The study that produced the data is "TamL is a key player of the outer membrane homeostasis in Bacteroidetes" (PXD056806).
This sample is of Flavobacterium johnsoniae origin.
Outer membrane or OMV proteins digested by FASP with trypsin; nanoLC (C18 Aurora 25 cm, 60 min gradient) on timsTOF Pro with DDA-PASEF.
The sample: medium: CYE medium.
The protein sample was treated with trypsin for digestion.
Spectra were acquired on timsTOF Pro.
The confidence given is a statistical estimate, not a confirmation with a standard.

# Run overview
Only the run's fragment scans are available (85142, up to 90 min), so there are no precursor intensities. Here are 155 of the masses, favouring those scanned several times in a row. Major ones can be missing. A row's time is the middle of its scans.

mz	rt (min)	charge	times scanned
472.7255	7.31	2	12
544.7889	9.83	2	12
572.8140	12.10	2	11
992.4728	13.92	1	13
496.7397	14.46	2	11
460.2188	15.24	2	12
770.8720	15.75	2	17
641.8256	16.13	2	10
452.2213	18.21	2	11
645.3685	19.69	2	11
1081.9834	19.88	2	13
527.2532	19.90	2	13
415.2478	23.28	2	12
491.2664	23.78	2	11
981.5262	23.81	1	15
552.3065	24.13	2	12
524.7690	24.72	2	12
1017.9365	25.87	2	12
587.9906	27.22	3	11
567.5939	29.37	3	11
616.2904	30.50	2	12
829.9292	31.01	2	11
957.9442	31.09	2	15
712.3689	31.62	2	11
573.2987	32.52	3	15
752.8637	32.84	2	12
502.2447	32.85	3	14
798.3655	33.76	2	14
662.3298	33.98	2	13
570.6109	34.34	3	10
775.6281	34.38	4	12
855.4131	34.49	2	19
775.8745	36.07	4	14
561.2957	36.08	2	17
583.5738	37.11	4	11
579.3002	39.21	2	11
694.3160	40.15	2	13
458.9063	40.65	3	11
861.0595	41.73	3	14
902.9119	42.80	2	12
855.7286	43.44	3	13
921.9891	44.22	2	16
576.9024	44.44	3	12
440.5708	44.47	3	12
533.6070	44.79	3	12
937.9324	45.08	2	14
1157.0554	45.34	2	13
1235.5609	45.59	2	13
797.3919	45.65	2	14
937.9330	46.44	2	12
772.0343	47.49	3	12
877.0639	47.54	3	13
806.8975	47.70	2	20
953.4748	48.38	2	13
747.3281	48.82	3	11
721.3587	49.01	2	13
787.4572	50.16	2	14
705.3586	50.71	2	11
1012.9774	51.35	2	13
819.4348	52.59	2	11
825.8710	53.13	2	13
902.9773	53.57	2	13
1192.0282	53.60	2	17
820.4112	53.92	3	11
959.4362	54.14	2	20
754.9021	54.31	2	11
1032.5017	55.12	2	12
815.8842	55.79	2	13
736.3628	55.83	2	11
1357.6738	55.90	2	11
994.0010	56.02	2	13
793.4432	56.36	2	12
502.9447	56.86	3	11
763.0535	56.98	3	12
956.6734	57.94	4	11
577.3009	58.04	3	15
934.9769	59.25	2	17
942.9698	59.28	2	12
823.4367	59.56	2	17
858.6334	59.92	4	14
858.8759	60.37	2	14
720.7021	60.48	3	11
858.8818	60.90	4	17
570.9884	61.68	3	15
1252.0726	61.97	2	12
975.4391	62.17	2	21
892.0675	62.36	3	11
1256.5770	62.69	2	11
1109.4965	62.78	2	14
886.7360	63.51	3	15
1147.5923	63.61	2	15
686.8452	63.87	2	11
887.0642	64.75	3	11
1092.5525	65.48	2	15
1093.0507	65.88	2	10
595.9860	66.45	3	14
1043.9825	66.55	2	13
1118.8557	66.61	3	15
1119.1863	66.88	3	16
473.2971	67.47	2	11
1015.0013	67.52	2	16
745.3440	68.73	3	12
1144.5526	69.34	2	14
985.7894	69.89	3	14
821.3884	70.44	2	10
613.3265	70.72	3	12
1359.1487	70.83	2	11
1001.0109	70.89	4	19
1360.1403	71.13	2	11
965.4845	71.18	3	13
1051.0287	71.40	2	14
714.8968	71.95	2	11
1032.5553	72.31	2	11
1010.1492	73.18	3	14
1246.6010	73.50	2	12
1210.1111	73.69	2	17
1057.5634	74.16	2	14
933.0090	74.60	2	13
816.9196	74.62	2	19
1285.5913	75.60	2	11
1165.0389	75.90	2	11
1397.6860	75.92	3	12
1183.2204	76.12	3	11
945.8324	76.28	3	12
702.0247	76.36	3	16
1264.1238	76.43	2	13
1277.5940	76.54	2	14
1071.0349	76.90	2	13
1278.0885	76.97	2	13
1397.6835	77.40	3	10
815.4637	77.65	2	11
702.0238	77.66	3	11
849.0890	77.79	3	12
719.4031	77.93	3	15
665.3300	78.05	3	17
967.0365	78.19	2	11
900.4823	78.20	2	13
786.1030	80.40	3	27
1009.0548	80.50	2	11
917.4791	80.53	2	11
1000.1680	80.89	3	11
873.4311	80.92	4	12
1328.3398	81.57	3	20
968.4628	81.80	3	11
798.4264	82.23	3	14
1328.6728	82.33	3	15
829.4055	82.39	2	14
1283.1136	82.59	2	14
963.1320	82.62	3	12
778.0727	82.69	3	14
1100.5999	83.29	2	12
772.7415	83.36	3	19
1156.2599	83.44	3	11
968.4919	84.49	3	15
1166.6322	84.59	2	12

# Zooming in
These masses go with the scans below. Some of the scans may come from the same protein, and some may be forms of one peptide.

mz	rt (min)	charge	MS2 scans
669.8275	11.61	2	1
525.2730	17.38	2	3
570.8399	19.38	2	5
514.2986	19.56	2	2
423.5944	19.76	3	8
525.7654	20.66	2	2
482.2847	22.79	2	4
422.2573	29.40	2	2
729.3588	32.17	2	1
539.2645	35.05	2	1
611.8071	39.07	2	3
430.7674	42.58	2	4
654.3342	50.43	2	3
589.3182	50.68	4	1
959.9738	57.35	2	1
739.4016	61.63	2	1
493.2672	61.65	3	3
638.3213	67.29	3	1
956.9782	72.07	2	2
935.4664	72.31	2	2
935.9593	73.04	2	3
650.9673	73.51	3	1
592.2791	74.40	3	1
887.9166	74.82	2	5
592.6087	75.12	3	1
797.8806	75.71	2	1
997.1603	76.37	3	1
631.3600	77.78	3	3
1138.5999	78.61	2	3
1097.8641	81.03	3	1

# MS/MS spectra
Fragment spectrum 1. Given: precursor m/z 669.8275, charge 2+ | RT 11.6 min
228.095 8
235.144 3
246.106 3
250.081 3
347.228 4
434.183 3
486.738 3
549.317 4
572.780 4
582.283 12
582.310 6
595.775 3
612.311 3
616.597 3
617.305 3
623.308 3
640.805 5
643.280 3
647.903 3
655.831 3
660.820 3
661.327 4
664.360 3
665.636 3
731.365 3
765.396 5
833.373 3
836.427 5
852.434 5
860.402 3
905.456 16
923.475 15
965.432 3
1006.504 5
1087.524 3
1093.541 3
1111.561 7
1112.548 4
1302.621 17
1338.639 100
Interpretation: SASST(-18.01)ASTDTTLSK, likely / S(-18.01)ASSTASTDTTLSK, unlikely
Ions assigned for the leading candidate: 1338.639 [precursor], 905.456 [y9-H2O], 923.475 [y9], 582.283 [y12-NH3^2], 228.095 [b3-H2O], 852.434 [y8], 1006.504 [y10], 765.396 [y7], 347.228 [y3], 549.317 [y5], 661.327 [precursor-H2O^2+i], 660.820 [precursor-H2O^2], 664.360 [y6], 1093.541 [y11], 246.106 [b3], 617.305 [y13-H2O^2]

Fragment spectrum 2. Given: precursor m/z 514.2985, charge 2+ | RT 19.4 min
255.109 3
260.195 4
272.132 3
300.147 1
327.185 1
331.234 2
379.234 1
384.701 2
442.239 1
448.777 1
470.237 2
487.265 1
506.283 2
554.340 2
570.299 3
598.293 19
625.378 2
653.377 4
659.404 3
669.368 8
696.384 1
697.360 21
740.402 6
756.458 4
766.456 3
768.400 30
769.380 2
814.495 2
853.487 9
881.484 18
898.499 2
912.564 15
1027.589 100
Interpretation: DRPTQVALK, likely / DRPTQVAIK, unlikely
Ions assigned for the leading candidate: 1027.589 [precursor], 768.400 [b7], 697.360 [b6], 598.293 [b5], 881.484 [b8], 912.564 [y8], 853.487 [a8], 669.368 [a6], 740.402 [a7], 756.458 [y7], 260.195 [y2], 255.109 [b2-NH3], 570.299 [a5], 272.132 [b2], 659.404 [y6], 384.701 [b7^2], 331.234 [y3], 470.237 [b4], 442.239 [a4]

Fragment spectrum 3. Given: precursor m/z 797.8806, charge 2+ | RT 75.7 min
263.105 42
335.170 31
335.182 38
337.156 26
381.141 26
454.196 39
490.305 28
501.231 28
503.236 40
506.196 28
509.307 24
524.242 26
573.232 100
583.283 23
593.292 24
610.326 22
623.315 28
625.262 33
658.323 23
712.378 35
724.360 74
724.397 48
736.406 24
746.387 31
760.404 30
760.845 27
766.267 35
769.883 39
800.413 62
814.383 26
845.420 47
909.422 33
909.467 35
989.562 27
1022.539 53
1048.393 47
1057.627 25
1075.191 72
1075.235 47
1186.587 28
Interpretation: DFFYIANTDGLYR, probable
Ions assigned: 573.232 [b4], 724.360 [y6], 1022.539 [y9], 263.105 [b2], 623.315 [y5], 593.292 [y10^2], 658.323 [y11-NH3^2]

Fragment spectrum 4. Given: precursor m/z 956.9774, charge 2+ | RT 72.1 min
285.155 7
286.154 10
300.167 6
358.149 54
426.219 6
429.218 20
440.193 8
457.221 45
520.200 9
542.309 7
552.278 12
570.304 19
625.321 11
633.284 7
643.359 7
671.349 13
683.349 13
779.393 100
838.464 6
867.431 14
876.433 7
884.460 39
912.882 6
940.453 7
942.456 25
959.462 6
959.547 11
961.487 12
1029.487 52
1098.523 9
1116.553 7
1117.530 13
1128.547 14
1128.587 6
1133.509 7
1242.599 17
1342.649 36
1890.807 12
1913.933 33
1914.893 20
Interpretation: GNWVLTNVSYPGSDYIK, confident
Ions assigned: 779.393 [y7], 358.149 [b3], 1029.487 [y9], 457.221 [b4], 884.460 [b8], 942.456 [y8], 570.304 [b5], 1242.599 [y11], 867.431 [b8-NH3], 1128.547 [y10], 1117.530 [b10-NH3], 671.349 [b6], 625.321 [y5], 286.154 [int(WV)], 520.200 [int(PGSDY)], 440.193 [b4-NH3], 542.309 [a5], 633.284 [int(PGSDYI)], 1116.553 [b10-H2O], 643.359 [a6]

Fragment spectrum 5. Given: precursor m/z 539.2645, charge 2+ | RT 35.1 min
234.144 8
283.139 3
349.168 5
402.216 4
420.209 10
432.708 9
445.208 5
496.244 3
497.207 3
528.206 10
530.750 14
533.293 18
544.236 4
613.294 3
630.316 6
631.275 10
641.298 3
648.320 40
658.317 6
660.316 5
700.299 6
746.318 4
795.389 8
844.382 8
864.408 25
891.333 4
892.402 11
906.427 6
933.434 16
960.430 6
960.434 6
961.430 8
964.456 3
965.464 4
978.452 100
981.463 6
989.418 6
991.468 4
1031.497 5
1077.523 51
Interpretation: VNS(-18.01)FDLADSK, probable
Ions assigned: 978.452 [y9], 1077.523 [precursor], 648.320 [y6], 864.408 [y8], 533.293 [y5], 530.750 [precursor-NH3^2], 420.209 [y4], 528.206 [b5-NH3], 432.708 [y8^2], 961.430 [y9-NH3], 844.382 [b8], 795.389 [y7], 234.144 [y2], 630.316 [y6-H2O], 658.317 [b6], 960.434 [y9-H2O], 445.208 [int(S(-18.01)FDL)], 349.168 [y3], 283.139 [b3], 641.298 [b6-NH3]

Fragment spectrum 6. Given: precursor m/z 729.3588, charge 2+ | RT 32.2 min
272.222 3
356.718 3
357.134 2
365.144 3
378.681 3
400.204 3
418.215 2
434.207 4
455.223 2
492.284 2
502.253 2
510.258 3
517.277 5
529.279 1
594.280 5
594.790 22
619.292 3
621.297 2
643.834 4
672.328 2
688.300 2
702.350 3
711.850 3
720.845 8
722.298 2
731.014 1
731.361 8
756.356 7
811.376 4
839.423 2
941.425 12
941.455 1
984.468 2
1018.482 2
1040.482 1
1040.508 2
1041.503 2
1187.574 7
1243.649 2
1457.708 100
Interpretation: NGVFVGQHGSWNR, confident
Ions assigned: 1457.708 [precursor], 941.425 [y8], 720.845 [precursor-NH3^2], 1187.574 [y10], 756.356 [y6], 594.280 [y10^2], 517.277 [b5], 643.834 [y11^2], 619.292 [y5], 378.681 [y6^2], 702.350 [b7], 400.204 [b4-H2O], 672.328 [y12^2], 839.423 [b8], 418.215 [b4], 1040.508 [y9]

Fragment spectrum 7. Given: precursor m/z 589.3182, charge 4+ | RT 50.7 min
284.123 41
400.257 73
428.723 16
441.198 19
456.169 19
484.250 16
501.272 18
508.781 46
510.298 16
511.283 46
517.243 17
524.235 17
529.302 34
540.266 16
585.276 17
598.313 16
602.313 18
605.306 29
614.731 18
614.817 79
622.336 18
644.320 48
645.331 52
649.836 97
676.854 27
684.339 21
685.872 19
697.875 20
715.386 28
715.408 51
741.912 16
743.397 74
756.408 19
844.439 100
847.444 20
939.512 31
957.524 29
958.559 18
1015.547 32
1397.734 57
Interpretation: KVGSETIKGDPDAVLTVDEPVGK, confident
Ions assigned: 844.439 [y8], 649.836 [b13^2], 743.397 [y7], 400.257 [y4], 1397.734 [b14], 715.408 [b7], 644.320 [y6], 511.283 [y5-H2O], 284.123 [int(PDA)], 529.302 [y5], 1015.547 [b10], 939.512 [y9-H2O], 957.524 [y9], 605.306 [b12-H2O^2], 847.444 [b17-NH3^2], 441.198 [int(VDEP)], 602.313 [b6], 501.272 [b5]

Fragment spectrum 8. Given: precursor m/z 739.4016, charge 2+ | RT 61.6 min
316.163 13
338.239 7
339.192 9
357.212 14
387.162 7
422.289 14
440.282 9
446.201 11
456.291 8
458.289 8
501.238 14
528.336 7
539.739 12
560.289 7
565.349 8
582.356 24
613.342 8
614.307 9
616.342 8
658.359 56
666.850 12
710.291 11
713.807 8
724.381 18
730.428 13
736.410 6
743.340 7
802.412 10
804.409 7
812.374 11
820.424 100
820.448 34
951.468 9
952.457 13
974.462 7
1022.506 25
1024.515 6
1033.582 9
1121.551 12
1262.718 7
Interpretation: DKIVAMPSSNLFR, probable
Ions assigned: 820.424 [y7], 658.359 [b6], 1022.506 [y9], 357.212 [b3], 802.412 [y7-H2O], 951.468 [y8]

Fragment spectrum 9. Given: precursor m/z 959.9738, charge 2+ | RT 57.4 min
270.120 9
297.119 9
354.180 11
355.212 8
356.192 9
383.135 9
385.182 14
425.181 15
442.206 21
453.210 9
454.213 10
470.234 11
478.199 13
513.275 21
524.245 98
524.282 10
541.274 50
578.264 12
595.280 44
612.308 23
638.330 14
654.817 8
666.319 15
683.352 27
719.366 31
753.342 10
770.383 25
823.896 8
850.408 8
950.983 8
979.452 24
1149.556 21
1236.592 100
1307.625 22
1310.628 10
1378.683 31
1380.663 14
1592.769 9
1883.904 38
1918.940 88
Interpretation: no confident match

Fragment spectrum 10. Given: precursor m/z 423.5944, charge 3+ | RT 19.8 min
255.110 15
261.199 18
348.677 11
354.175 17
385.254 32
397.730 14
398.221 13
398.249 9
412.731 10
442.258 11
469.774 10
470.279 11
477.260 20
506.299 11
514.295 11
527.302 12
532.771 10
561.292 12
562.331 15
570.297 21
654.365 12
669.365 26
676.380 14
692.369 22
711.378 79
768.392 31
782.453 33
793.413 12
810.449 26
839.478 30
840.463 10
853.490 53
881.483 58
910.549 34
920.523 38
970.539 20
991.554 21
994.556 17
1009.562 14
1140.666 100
Interpretation: KLDRPTQVALK, likely / KLDRPTQVAIK, unlikely
Ions assigned for the leading candidate: 1140.666 [y10], 920.523 [b8-H2O], 839.478 [b7], 991.554 [b9-H2O], 562.331 [y10-NH3^2], 1009.562 [b9], 514.295 [y9^2], 470.279 [b8^2+i], 469.774 [b8^2]

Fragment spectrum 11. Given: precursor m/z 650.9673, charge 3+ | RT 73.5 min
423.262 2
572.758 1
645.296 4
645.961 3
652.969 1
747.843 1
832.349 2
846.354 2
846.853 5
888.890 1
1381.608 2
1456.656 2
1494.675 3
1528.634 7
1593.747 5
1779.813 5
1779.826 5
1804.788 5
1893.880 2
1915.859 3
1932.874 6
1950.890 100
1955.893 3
Interpretation: GNWVLTNVSYPGSDYIK with a calcium ion in place of two protons (+37.947 Da); the site is not settled, possible
Ions assigned: 1950.890 [precursor], 1528.634 [b14], 1804.788 [b16], 1779.826 [y15], 1593.747 [y14], 645.296 [precursor-NH3^3], 1494.675 [y13], 1893.880 [y16], 1381.608 [y12], 423.262 [y3], 747.843 [y13^2]

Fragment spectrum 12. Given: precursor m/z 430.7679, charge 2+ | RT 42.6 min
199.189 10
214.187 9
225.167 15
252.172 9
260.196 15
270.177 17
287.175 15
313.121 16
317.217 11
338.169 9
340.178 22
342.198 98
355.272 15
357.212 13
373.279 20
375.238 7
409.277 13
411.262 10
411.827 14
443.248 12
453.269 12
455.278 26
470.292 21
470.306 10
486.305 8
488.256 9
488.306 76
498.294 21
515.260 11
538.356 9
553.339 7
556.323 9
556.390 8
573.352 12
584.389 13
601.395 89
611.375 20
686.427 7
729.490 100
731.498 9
Interpretation: MKLDIIK, likely / MKLDLIK, unlikely
Ions assigned for the leading candidate: 729.490 [y6], 601.395 [y5], 488.306 [y4], 470.292 [y4-H2O], 373.279 [y3], 260.196 [y2], 355.272 [y3-H2O], 357.212 [int(KLD)], 488.256 [b4]

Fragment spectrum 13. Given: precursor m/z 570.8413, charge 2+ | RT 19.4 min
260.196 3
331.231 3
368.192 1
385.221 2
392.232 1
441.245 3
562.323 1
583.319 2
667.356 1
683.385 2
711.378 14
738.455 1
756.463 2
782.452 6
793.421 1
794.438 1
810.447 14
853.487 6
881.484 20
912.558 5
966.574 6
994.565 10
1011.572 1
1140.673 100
Interpretation: LDRPTQVALK, likely / LDRPTQVAIK, unlikely
Ions assigned for the leading candidate: 1140.673 [precursor], 881.484 [b8], 810.447 [b7], 711.378 [b6], 994.565 [b9], 782.452 [a7], 853.487 [a8], 966.574 [a9], 912.558 [y8], 331.231 [y3], 441.245 [b8^2], 260.196 [y2], 385.221 [b3], 683.385 [a6], 756.463 [y7], 583.319 [b5], 793.421 [b7-NH3], 738.455 [y7-H2O], 562.323 [precursor-NH3^2], 368.192 [b3-NH3]

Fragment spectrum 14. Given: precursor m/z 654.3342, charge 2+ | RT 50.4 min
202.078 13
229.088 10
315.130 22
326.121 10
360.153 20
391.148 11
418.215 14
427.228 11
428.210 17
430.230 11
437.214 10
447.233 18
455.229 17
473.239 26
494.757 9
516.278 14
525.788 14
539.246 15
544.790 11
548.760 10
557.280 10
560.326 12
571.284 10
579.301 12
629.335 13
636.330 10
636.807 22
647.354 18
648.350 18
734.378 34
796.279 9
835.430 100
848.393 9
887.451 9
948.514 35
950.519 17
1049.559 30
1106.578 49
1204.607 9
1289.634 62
Interpretation: NSGTLTSSINWK, confident
Ions assigned: 835.430 [y7], 1106.578 [y10], 948.514 [y8], 734.378 [y6], 1049.559 [y9], 473.239 [b5], 360.153 [b4], 647.354 [y5], 447.233 [y3], 455.229 [b5-H2O], 516.278 [y9-H2O^2], 418.215 [y7^2], 629.335 [y5-H2O], 560.326 [y4], 544.790 [y10-H2O^2]

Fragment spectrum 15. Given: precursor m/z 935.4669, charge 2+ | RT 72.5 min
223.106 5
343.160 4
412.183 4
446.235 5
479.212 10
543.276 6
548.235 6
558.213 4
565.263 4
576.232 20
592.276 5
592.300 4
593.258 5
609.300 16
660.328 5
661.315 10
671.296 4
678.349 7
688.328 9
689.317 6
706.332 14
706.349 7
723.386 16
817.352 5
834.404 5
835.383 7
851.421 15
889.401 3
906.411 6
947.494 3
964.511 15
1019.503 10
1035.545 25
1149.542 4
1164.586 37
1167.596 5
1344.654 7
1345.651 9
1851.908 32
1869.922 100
Interpretation: YSLDNIEAIELYNGQK, confident
Ions assigned: 1869.922 [precursor], 1164.586 [y10], 1035.545 [y9], 576.232 [b5-NH3], 609.300 [y5], 964.511 [y8], 851.421 [y7], 479.212 [b4], 1019.503 [b9], 688.328 [b6-H2O], 835.383 [b7], 678.349 [a6], 706.349 [b6], 689.317 [b6-NH3], 906.411 [b8], 446.235 [y4], 593.258 [b5], 834.404 [y7-NH3], 592.276 [y5-NH3], 223.106 [a2], 565.263 [a5], 343.160 [int(LDN)], 947.494 [y8-NH3], 889.401 [b8-NH3]

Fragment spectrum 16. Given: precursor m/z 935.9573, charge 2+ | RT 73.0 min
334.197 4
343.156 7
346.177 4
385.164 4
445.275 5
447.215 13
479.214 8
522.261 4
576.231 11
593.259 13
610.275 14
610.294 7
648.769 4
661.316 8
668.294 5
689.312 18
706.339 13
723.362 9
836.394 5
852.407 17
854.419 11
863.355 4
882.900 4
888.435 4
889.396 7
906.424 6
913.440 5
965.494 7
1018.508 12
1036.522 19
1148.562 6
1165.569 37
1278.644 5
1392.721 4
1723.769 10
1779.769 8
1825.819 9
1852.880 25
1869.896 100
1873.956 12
Compared with scan 15, this peptide measures about 0.98 Da heavier. Recurring here: scan 15's b4, b5, b6 and b8. Moved by the same mass: that scan's y4 to 447.215, y5 to 610.275, y7 to 852.407, y8 to 965.494, y9 to 1036.522.
Interpretation: YSLDNIEAIELYN(+0.98)GQK, likely / YSLDNIEAIELYNGQ(+0.98)K, unlikely
Ions assigned for the leading candidate: 1165.569 [y10], 1036.522 [y9], 689.312 [b6-NH3], 852.407 [y7], 610.275 [y5], 706.339 [b6], 447.215 [y4], 593.259 [b5], 1018.508 [y9-H2O], 854.419 [y15^2], 576.231 [b5-NH3], 723.362 [y6], 479.214 [b4], 889.396 [b8-NH3], 965.494 [y8], 906.424 [b8], 1148.562 [b10], 1278.644 [y11], 1392.721 [y12], 346.177 [b3-H2O]

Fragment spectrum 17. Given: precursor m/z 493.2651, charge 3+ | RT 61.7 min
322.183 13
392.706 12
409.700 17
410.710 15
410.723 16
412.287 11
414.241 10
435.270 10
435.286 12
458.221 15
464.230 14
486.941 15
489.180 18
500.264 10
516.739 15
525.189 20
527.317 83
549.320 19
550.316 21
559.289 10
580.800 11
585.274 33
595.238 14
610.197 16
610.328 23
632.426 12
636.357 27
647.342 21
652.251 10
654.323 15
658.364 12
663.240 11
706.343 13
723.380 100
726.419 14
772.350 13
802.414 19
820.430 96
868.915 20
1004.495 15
Interpretation: DKIVAMPSSNLFR, confident
Ions assigned: 723.380 [y6], 820.430 [y7], 527.317 [b5], 636.357 [y5], 802.414 [y7-H2O], 549.320 [y4], 410.723 [y7^2], 1004.495 [y9-H2O], 706.343 [y6-NH3], 322.183 [y2], 658.364 [b6], 435.270 [y3]

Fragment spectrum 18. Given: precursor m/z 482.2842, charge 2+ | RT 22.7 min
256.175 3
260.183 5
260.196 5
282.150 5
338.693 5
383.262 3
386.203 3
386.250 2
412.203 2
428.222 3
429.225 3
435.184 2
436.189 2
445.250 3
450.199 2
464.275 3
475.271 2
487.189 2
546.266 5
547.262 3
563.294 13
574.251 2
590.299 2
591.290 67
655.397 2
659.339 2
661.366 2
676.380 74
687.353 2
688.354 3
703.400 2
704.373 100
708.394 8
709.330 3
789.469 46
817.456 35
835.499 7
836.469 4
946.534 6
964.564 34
Interpretation: VRDGYLLK, probable
Ions assigned: 704.373 [b6], 676.380 [a6], 591.290 [b5], 817.456 [b7], 563.294 [a5], 708.394 [y6], 260.196 [y2], 428.222 [b4], 256.175 [b2], 687.353 [b6-NH3]

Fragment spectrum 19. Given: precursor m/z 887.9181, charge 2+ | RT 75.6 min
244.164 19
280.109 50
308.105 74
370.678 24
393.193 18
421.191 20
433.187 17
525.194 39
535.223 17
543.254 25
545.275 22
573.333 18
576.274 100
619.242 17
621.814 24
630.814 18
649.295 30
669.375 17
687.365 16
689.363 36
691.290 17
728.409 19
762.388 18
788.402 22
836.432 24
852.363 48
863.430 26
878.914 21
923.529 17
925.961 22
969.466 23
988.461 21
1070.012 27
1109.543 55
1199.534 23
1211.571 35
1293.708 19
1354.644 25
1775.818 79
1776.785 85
Interpretation: C(+57.02)FIGSTWSFISNNNK, confident
Ions assigned: 576.274 [y5], 308.105 [b2], 1109.543 [y9], 280.109 [a2], 852.363 [b7], 689.363 [y6], 1354.644 [y12], 836.432 [y7], 1199.534 [b10], 878.914 [precursor-H2O^2], 421.191 [b3], 393.193 [a3]

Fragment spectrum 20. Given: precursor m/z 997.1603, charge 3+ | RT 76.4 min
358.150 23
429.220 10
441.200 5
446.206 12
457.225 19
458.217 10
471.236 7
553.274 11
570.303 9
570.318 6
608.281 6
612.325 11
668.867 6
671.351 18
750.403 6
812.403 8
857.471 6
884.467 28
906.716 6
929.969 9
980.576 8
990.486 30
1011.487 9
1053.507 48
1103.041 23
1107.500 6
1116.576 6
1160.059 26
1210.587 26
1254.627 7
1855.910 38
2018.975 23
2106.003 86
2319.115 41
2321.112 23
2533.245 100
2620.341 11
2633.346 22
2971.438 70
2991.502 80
Relative to scan 4, this peptide measures about 1076.52 Da heavier. The peaks in common include that scan's b3, b4, b5, b6 and b8. Moved by the same mass: scan 4's y7 to 1855.910 (y17 here), y8 to 2018.975 (y18 here), y9 to 2106.003 (y19 here), y11 to 2319.115 (y21 here).
Interpretation: GNWVLTNVSYPGSDYIKVNSFDLADSK, probable
Ions assigned: 2533.245 [y23], 2106.003 [y19], 1053.507 [y19^2], 2319.115 [y21], 1855.910 [y17], 884.467 [b8], 1160.059 [y21^2], 1210.587 [y22^2], 2018.975 [y18], 1103.041 [y20^2], 358.150 [b3], 457.225 [b4], 671.351 [b6], 553.274 [b5-NH3], 612.325 [y11^2], 570.303 [b5], 668.867 [y12^2]

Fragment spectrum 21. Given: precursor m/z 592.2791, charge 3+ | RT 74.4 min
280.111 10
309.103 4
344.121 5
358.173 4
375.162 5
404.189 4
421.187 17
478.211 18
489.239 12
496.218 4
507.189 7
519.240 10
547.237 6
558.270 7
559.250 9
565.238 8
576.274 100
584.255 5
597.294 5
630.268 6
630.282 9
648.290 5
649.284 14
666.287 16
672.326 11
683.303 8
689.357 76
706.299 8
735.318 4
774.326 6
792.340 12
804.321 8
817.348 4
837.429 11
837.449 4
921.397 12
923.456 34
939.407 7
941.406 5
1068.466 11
The same neutral mass as scan 19, at another charge. Recurring here: that scan's b3, y5 and y6.
Interpretation: C(+57.02)FIGSTWSFISNNNK, confident
Ions assigned: 576.274 [y5], 689.357 [y6], 923.456 [y8], 478.211 [b4], 421.187 [b3], 666.287 [b6], 921.397 [b8-H2O], 489.239 [y4], 672.326 [y6-NH3], 1068.466 [b9-H2O], 280.111 [a2], 559.250 [y5-NH3], 565.238 [b5], 939.407 [b8], 558.270 [y5-H2O], 547.237 [b5-H2O], 648.290 [b6-H2O], 597.294 [y10-NH3^2], 358.173 [y3-NH3]

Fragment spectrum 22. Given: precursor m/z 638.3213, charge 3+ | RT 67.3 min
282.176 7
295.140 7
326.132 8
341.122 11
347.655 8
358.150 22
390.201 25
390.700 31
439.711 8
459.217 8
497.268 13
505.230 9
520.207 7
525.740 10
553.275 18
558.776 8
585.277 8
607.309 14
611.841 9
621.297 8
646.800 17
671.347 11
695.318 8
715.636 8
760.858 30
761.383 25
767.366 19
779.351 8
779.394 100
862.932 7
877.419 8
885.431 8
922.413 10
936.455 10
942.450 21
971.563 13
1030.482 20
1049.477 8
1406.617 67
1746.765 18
The same neutral mass as scan 4, at another charge, but 5 min earlier. Shared peaks include that scan's b3, b6, y7 and y8.
Interpretation: GNWVLTNVSYPGSDYIK, probable
Ions assigned: 779.394 [y7], 761.383 [y7-H2O], 390.201 [y7^2], 358.150 [b3], 942.450 [y8], 553.275 [b5-NH3], 607.309 [y5-H2O], 341.122 [b3-NH3], 671.347 [b6], 862.932 [y15-NH3^2], 520.207 [int(PGSDY)]

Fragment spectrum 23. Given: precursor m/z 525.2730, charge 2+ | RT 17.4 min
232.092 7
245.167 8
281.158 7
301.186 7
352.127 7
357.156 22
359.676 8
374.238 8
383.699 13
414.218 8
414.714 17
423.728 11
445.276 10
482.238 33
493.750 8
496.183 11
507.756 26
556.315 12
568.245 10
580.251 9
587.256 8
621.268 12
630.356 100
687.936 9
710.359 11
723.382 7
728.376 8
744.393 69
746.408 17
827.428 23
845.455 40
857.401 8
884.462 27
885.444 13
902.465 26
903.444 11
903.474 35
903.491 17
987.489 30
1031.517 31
Interpretation: FGTNGQANLK, confident
Ions assigned: 630.356 [y6], 744.393 [y7], 845.455 [y8], 884.462 [y9-H2O], 902.465 [y9], 827.428 [y8-H2O], 414.714 [y8-NH3^2], 885.444 [y9-NH3], 556.315 [y5-NH3], 445.276 [y4], 414.218 [y8-H2O^2], 374.238 [y3], 587.256 [b6-H2O]

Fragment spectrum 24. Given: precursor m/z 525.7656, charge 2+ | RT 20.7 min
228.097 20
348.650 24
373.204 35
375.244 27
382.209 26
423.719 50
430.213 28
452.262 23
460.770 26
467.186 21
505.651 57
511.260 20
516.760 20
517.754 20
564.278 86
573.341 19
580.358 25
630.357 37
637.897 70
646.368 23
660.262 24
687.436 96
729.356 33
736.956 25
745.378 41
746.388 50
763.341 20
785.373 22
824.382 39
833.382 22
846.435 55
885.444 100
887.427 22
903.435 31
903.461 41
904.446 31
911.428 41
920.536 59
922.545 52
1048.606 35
Against scan 23, this peptide measures about 0.99 Da heavier. Shared peaks include scan 23's y6. Shifted by that mass: scan 23's y7 to 745.378, y8 to 846.435, y9 to 903.461.
Interpretation: FGTN(+0.98)GQANLK, confident
Ions assigned: 885.444 [y9-H2O], 846.435 [y8], 423.719 [y8^2], 745.378 [y7], 903.461 [y9], 630.357 [y6], 660.262 [b7-NH3], 516.760 [precursor-H2O^2], 573.341 [y5]

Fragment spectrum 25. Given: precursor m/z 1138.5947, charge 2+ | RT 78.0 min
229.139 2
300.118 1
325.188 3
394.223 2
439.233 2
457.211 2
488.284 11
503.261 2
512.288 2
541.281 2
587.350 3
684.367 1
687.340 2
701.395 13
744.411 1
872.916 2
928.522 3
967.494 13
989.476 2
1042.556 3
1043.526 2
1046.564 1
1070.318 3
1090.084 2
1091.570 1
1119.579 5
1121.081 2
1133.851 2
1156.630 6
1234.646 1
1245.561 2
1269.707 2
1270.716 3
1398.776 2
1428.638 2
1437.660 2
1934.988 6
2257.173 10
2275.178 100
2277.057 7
Interpretation: VAGVTESSFQ(+0.98)LIDNINVGGQVK, possible / VAGVTESSFQLIDNINVGGQVK selected as M+1, unlikely
Ions assigned for the leading candidate: 701.395 [y7], 488.284 [y5], 1156.630 [y11], 928.522 [y9], 587.350 [y6], 1270.716 [y12+i], 989.476 [b10-H2O], 1269.707 [y12], 1398.776 [y13], 684.367 [y7-NH3]

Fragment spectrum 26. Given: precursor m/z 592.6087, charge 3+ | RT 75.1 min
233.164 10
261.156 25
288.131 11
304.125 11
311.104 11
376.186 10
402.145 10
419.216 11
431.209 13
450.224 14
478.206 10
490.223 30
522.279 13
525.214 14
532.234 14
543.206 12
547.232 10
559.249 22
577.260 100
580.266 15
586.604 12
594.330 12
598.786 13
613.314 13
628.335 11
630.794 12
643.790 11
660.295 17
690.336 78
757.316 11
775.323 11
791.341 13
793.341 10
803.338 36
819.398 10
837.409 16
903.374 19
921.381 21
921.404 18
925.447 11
Relative to scan 19, this peptide measures about 0.98 Da heavier. Shifted by that mass: scan 19's y5 to 577.260, y6 to 690.336, y7 to 837.409.
Interpretation: C(+57.02)FIGSTWSFISNN(+0.98)NK, likely / C(+57.02)FIGSTWSFISNNN(+0.98)K, unlikely / C(+57.02)FIGSTWSFISN(+0.98)NNK, unlikely
Ions assigned for the leading candidate: 577.260 [y5], 690.336 [y6], 490.223 [y4], 261.156 [y2], 559.249 [y5-H2O], 921.404 [b8-H2O], 837.409 [y7], 586.604 [precursor-H2O^3], 419.216 [y7^2], 376.186 [y3], 478.206 [b4], 547.232 [b5-H2O], 819.398 [y7-H2O]

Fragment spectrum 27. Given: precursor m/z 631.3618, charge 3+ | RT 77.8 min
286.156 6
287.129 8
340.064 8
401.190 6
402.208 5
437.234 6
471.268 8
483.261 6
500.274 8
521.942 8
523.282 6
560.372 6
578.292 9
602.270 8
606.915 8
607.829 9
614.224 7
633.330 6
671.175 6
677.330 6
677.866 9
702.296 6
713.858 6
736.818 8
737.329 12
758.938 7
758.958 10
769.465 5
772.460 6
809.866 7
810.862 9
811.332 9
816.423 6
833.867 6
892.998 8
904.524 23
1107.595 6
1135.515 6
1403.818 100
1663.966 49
Interpretation: EVFISGLNKPFGMLVLK, probable
Ions assigned: 1403.818 [y13], 1663.966 [y15], 904.524 [y8], 758.958 [y14^2], 607.829 [b11-H2O^2], 471.268 [b4-H2O], 633.330 [b6]

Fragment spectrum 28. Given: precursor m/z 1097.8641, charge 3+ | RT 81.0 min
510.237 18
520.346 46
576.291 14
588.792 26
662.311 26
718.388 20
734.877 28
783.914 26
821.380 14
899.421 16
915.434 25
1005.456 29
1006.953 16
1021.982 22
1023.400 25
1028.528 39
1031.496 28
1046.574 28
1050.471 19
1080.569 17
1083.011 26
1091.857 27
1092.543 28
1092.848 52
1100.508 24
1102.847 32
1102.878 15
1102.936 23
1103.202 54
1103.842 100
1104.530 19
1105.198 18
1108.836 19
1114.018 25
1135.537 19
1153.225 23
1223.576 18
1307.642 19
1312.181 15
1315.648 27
Interpretation: no peptide assigned

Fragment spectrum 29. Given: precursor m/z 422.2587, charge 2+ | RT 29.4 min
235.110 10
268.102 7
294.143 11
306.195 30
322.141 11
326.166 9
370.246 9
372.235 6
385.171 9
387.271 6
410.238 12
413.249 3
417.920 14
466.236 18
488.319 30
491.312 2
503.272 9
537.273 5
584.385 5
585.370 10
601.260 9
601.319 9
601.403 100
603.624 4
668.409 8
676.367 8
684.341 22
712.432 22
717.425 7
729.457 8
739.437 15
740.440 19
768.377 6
Interpretation: NQITVLR, confident
Ions assigned: 601.403 [y5], 488.319 [y4], 712.432 [y6-NH3], 370.246 [y3-NH3], 729.457 [y6], 387.271 [y3], 584.385 [y5-NH3], 413.249 [precursor-H2O^2]

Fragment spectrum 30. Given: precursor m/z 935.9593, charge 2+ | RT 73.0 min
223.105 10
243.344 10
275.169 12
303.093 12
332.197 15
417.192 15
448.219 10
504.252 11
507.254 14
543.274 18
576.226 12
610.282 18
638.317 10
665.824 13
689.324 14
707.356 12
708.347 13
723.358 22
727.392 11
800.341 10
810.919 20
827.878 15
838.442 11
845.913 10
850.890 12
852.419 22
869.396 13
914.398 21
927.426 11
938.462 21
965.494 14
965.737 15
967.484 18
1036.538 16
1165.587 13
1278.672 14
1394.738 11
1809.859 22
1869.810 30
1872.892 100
Relative to scan 15, the neutral mass is about 0.98 Da heavier. Moved by the same mass: scan 15's y5 to 610.282, y7 to 852.419, y8 to 965.494, y9 to 1036.538, y10 to 1165.587.
Interpretation: YSLDNIEAIELYN(+0.98)GQK, confident
Ions assigned: 723.358 [y6], 852.419 [y7], 810.919 [y14^2], 610.282 [y5], 1036.538 [y9], 332.197 [y3], 965.494 [y8], 689.324 [b6-NH3], 1278.672 [y11], 1165.587 [y10], 576.226 [b5-NH3], 275.169 [y2], 223.105 [a2], 845.913 [y15-NH3^2]

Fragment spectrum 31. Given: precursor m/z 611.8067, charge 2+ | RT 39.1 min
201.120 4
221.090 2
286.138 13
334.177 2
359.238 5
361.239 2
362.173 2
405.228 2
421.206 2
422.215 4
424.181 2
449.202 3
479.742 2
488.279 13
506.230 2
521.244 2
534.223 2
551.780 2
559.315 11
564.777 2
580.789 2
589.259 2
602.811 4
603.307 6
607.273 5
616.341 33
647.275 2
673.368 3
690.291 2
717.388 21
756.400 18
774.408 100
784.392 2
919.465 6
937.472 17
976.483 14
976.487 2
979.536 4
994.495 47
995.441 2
Interpretation: DIGYGTGAEAIR, confident
Ions assigned: 774.408 [y8], 994.495 [y10], 616.341 [y6], 717.388 [y7], 756.400 [y8-H2O], 937.472 [y9], 286.138 [b3], 488.279 [y4], 559.315 [y5], 919.465 [y9-H2O], 359.238 [y3], 607.273 [b6], 201.120 [a2], 602.811 [precursor-H2O^2], 449.202 [b4], 421.206 [a4], 221.090 [int(GY)], 589.259 [b6-H2O], 976.487 [y10-H2O], 506.230 [b5], 334.177 [int(IGY)]

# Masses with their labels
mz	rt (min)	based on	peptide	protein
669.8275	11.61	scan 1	SASST(-18.01)ASTDTTLSK (uncertain)	Lipocalin-like domain-containing protein (A0A1M5KWN4), if the peptide is right
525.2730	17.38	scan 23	FGTNGQANLK	TonB-dependent receptor (A5FIR8)
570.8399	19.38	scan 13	LDRPTQVALK (I or L uncertain)	Lipocalin-like domain-containing protein (A0A1M5KWN4)
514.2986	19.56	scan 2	DRPTQVALK (I or L uncertain)	Lipocalin-like domain-containing protein (A0A1M5KWN4)
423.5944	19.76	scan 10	KLDRPTQVALK (I or L uncertain)	Lipocalin-like domain-containing protein (A0A1M5KWN4)
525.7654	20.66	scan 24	FGTN(+0.98)GQANLK	TonB-dependent receptor (A5FIR8)
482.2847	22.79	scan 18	VRDGYLLK	Lipocalin-like domain-containing protein (A0A1M5KWN4)
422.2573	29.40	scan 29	NQITVLR	Glucose/sorbosone dehydrogenase-like protein (A5FMV9)
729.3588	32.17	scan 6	NGVFVGQHGSWNR	Glucose/sorbosone dehydrogenase-like protein (A5FMV9)
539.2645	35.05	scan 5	VNS(-18.01)FDLADSK	Lipocalin-like domain-containing protein (A0A1M5KWN4)
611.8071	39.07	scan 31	DIGYGTGAEAIR	Outer membrane transport energization protein TonB (A0A1M5T6L6)
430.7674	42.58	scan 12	MKLDIIK (I or L uncertain)	Outer membrane transport energization protein TonB (A0A1M5T6L6)
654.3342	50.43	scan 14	NSGTLTSSINWK	TonB-dependent receptor (A5FIR8)
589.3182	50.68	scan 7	KVGSETIKGDPDAVLTVDEPVGK	Outer membrane transport energization protein TonB (A0A1M5T6L6)
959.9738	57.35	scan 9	unknown	-
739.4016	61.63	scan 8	DKIVAMPSSNLFR	TonB-dependent receptor (A5FIR8)
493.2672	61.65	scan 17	DKIVAMPSSNLFR	TonB-dependent receptor (A5FIR8)
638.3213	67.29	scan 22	GNWVLTNVSYPGSDYIK	Lipocalin-like domain-containing protein (A0A1M5KWN4)
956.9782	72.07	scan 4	GNWVLTNVSYPGSDYIK	Lipocalin-like domain-containing protein (A0A1M5KWN4)
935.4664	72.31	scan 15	YSLDNIEAIELYNGQK	TonB-dependent receptor (A5FIR8)
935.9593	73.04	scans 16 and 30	YSLDNIEAIELYN(+0.98)GQK	TonB-dependent receptor (A5FIR8)
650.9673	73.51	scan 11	GNWVLTNVSYPGSDYIK, carrying a calcium ion in place of two protons (+37.947 Da) at an undetermined site (only a guess)	Lipocalin-like domain-containing protein (A0A1M5KWN4), if the peptide is right
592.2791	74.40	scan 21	C(+57.02)FIGSTWSFISNNNK	Lipocalin-like domain-containing protein (A0A1M5KWN4)
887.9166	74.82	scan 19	C(+57.02)FIGSTWSFISNNNK	Lipocalin-like domain-containing protein (A0A1M5KWN4)
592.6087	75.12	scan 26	C(+57.02)FIGSTWSFISNN(+0.98)NK (site uncertain)	Lipocalin-like domain-containing protein (A0A1M5KWN4)
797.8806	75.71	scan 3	DFFYIANTDGLYR	Glucose/sorbosone dehydrogenase-like protein (A5FMV9)
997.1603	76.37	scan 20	GNWVLTNVSYPGSDYIKVNSFDLADSK	Lipocalin-like domain-containing protein (A0A1M5KWN4)
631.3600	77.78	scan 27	EVFISGLNKPFGMLVLK	Glucose/sorbosone dehydrogenase-like protein (A5FMV9)
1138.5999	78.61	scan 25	VAGVTESSFQ(+0.98)LIDNINVGGQVK (uncertain)	Lipocalin-like domain-containing protein (A0A1M5KWN4), if the peptide is right
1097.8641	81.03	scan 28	unknown	-

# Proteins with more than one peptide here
- Scans 2, 4, 5, 10, 13, 18, 19, 20, 21, 22 and 26: 8 peptides of Lipocalin-like domain-containing protein (SAMN05444388_103242, A0A1M5KWN4). These scans cover residues 33-85 and 126-133 of its 165 residues. Scans 1, 11 and 25 may belong here too.
- Scans 3, 6, 27 and 29: 4 peptides of Glucose/sorbosone dehydrogenase-like protein (Fjoh_0422, A5FMV9). These scans cover residues 113-119, 131-160 and 342-354 of its 423 residues.
- Scans 7, 12 and 31: 3 peptides of Outer membrane transport energization protein TonB (SAMN05444388_11110, A0A1M5T6L6). These scans cover residues 1-7, 130-152 and 224-235 of its 267 residues.
- Scans 8, 14, 15, 16, 17, 23, 24 and 30: 4 peptides of TonB-dependent receptor (Fjoh_1875, A5FIR8). These scans cover residues 139-154, 262-271, 515-527 and 588-599 of its 681 residues.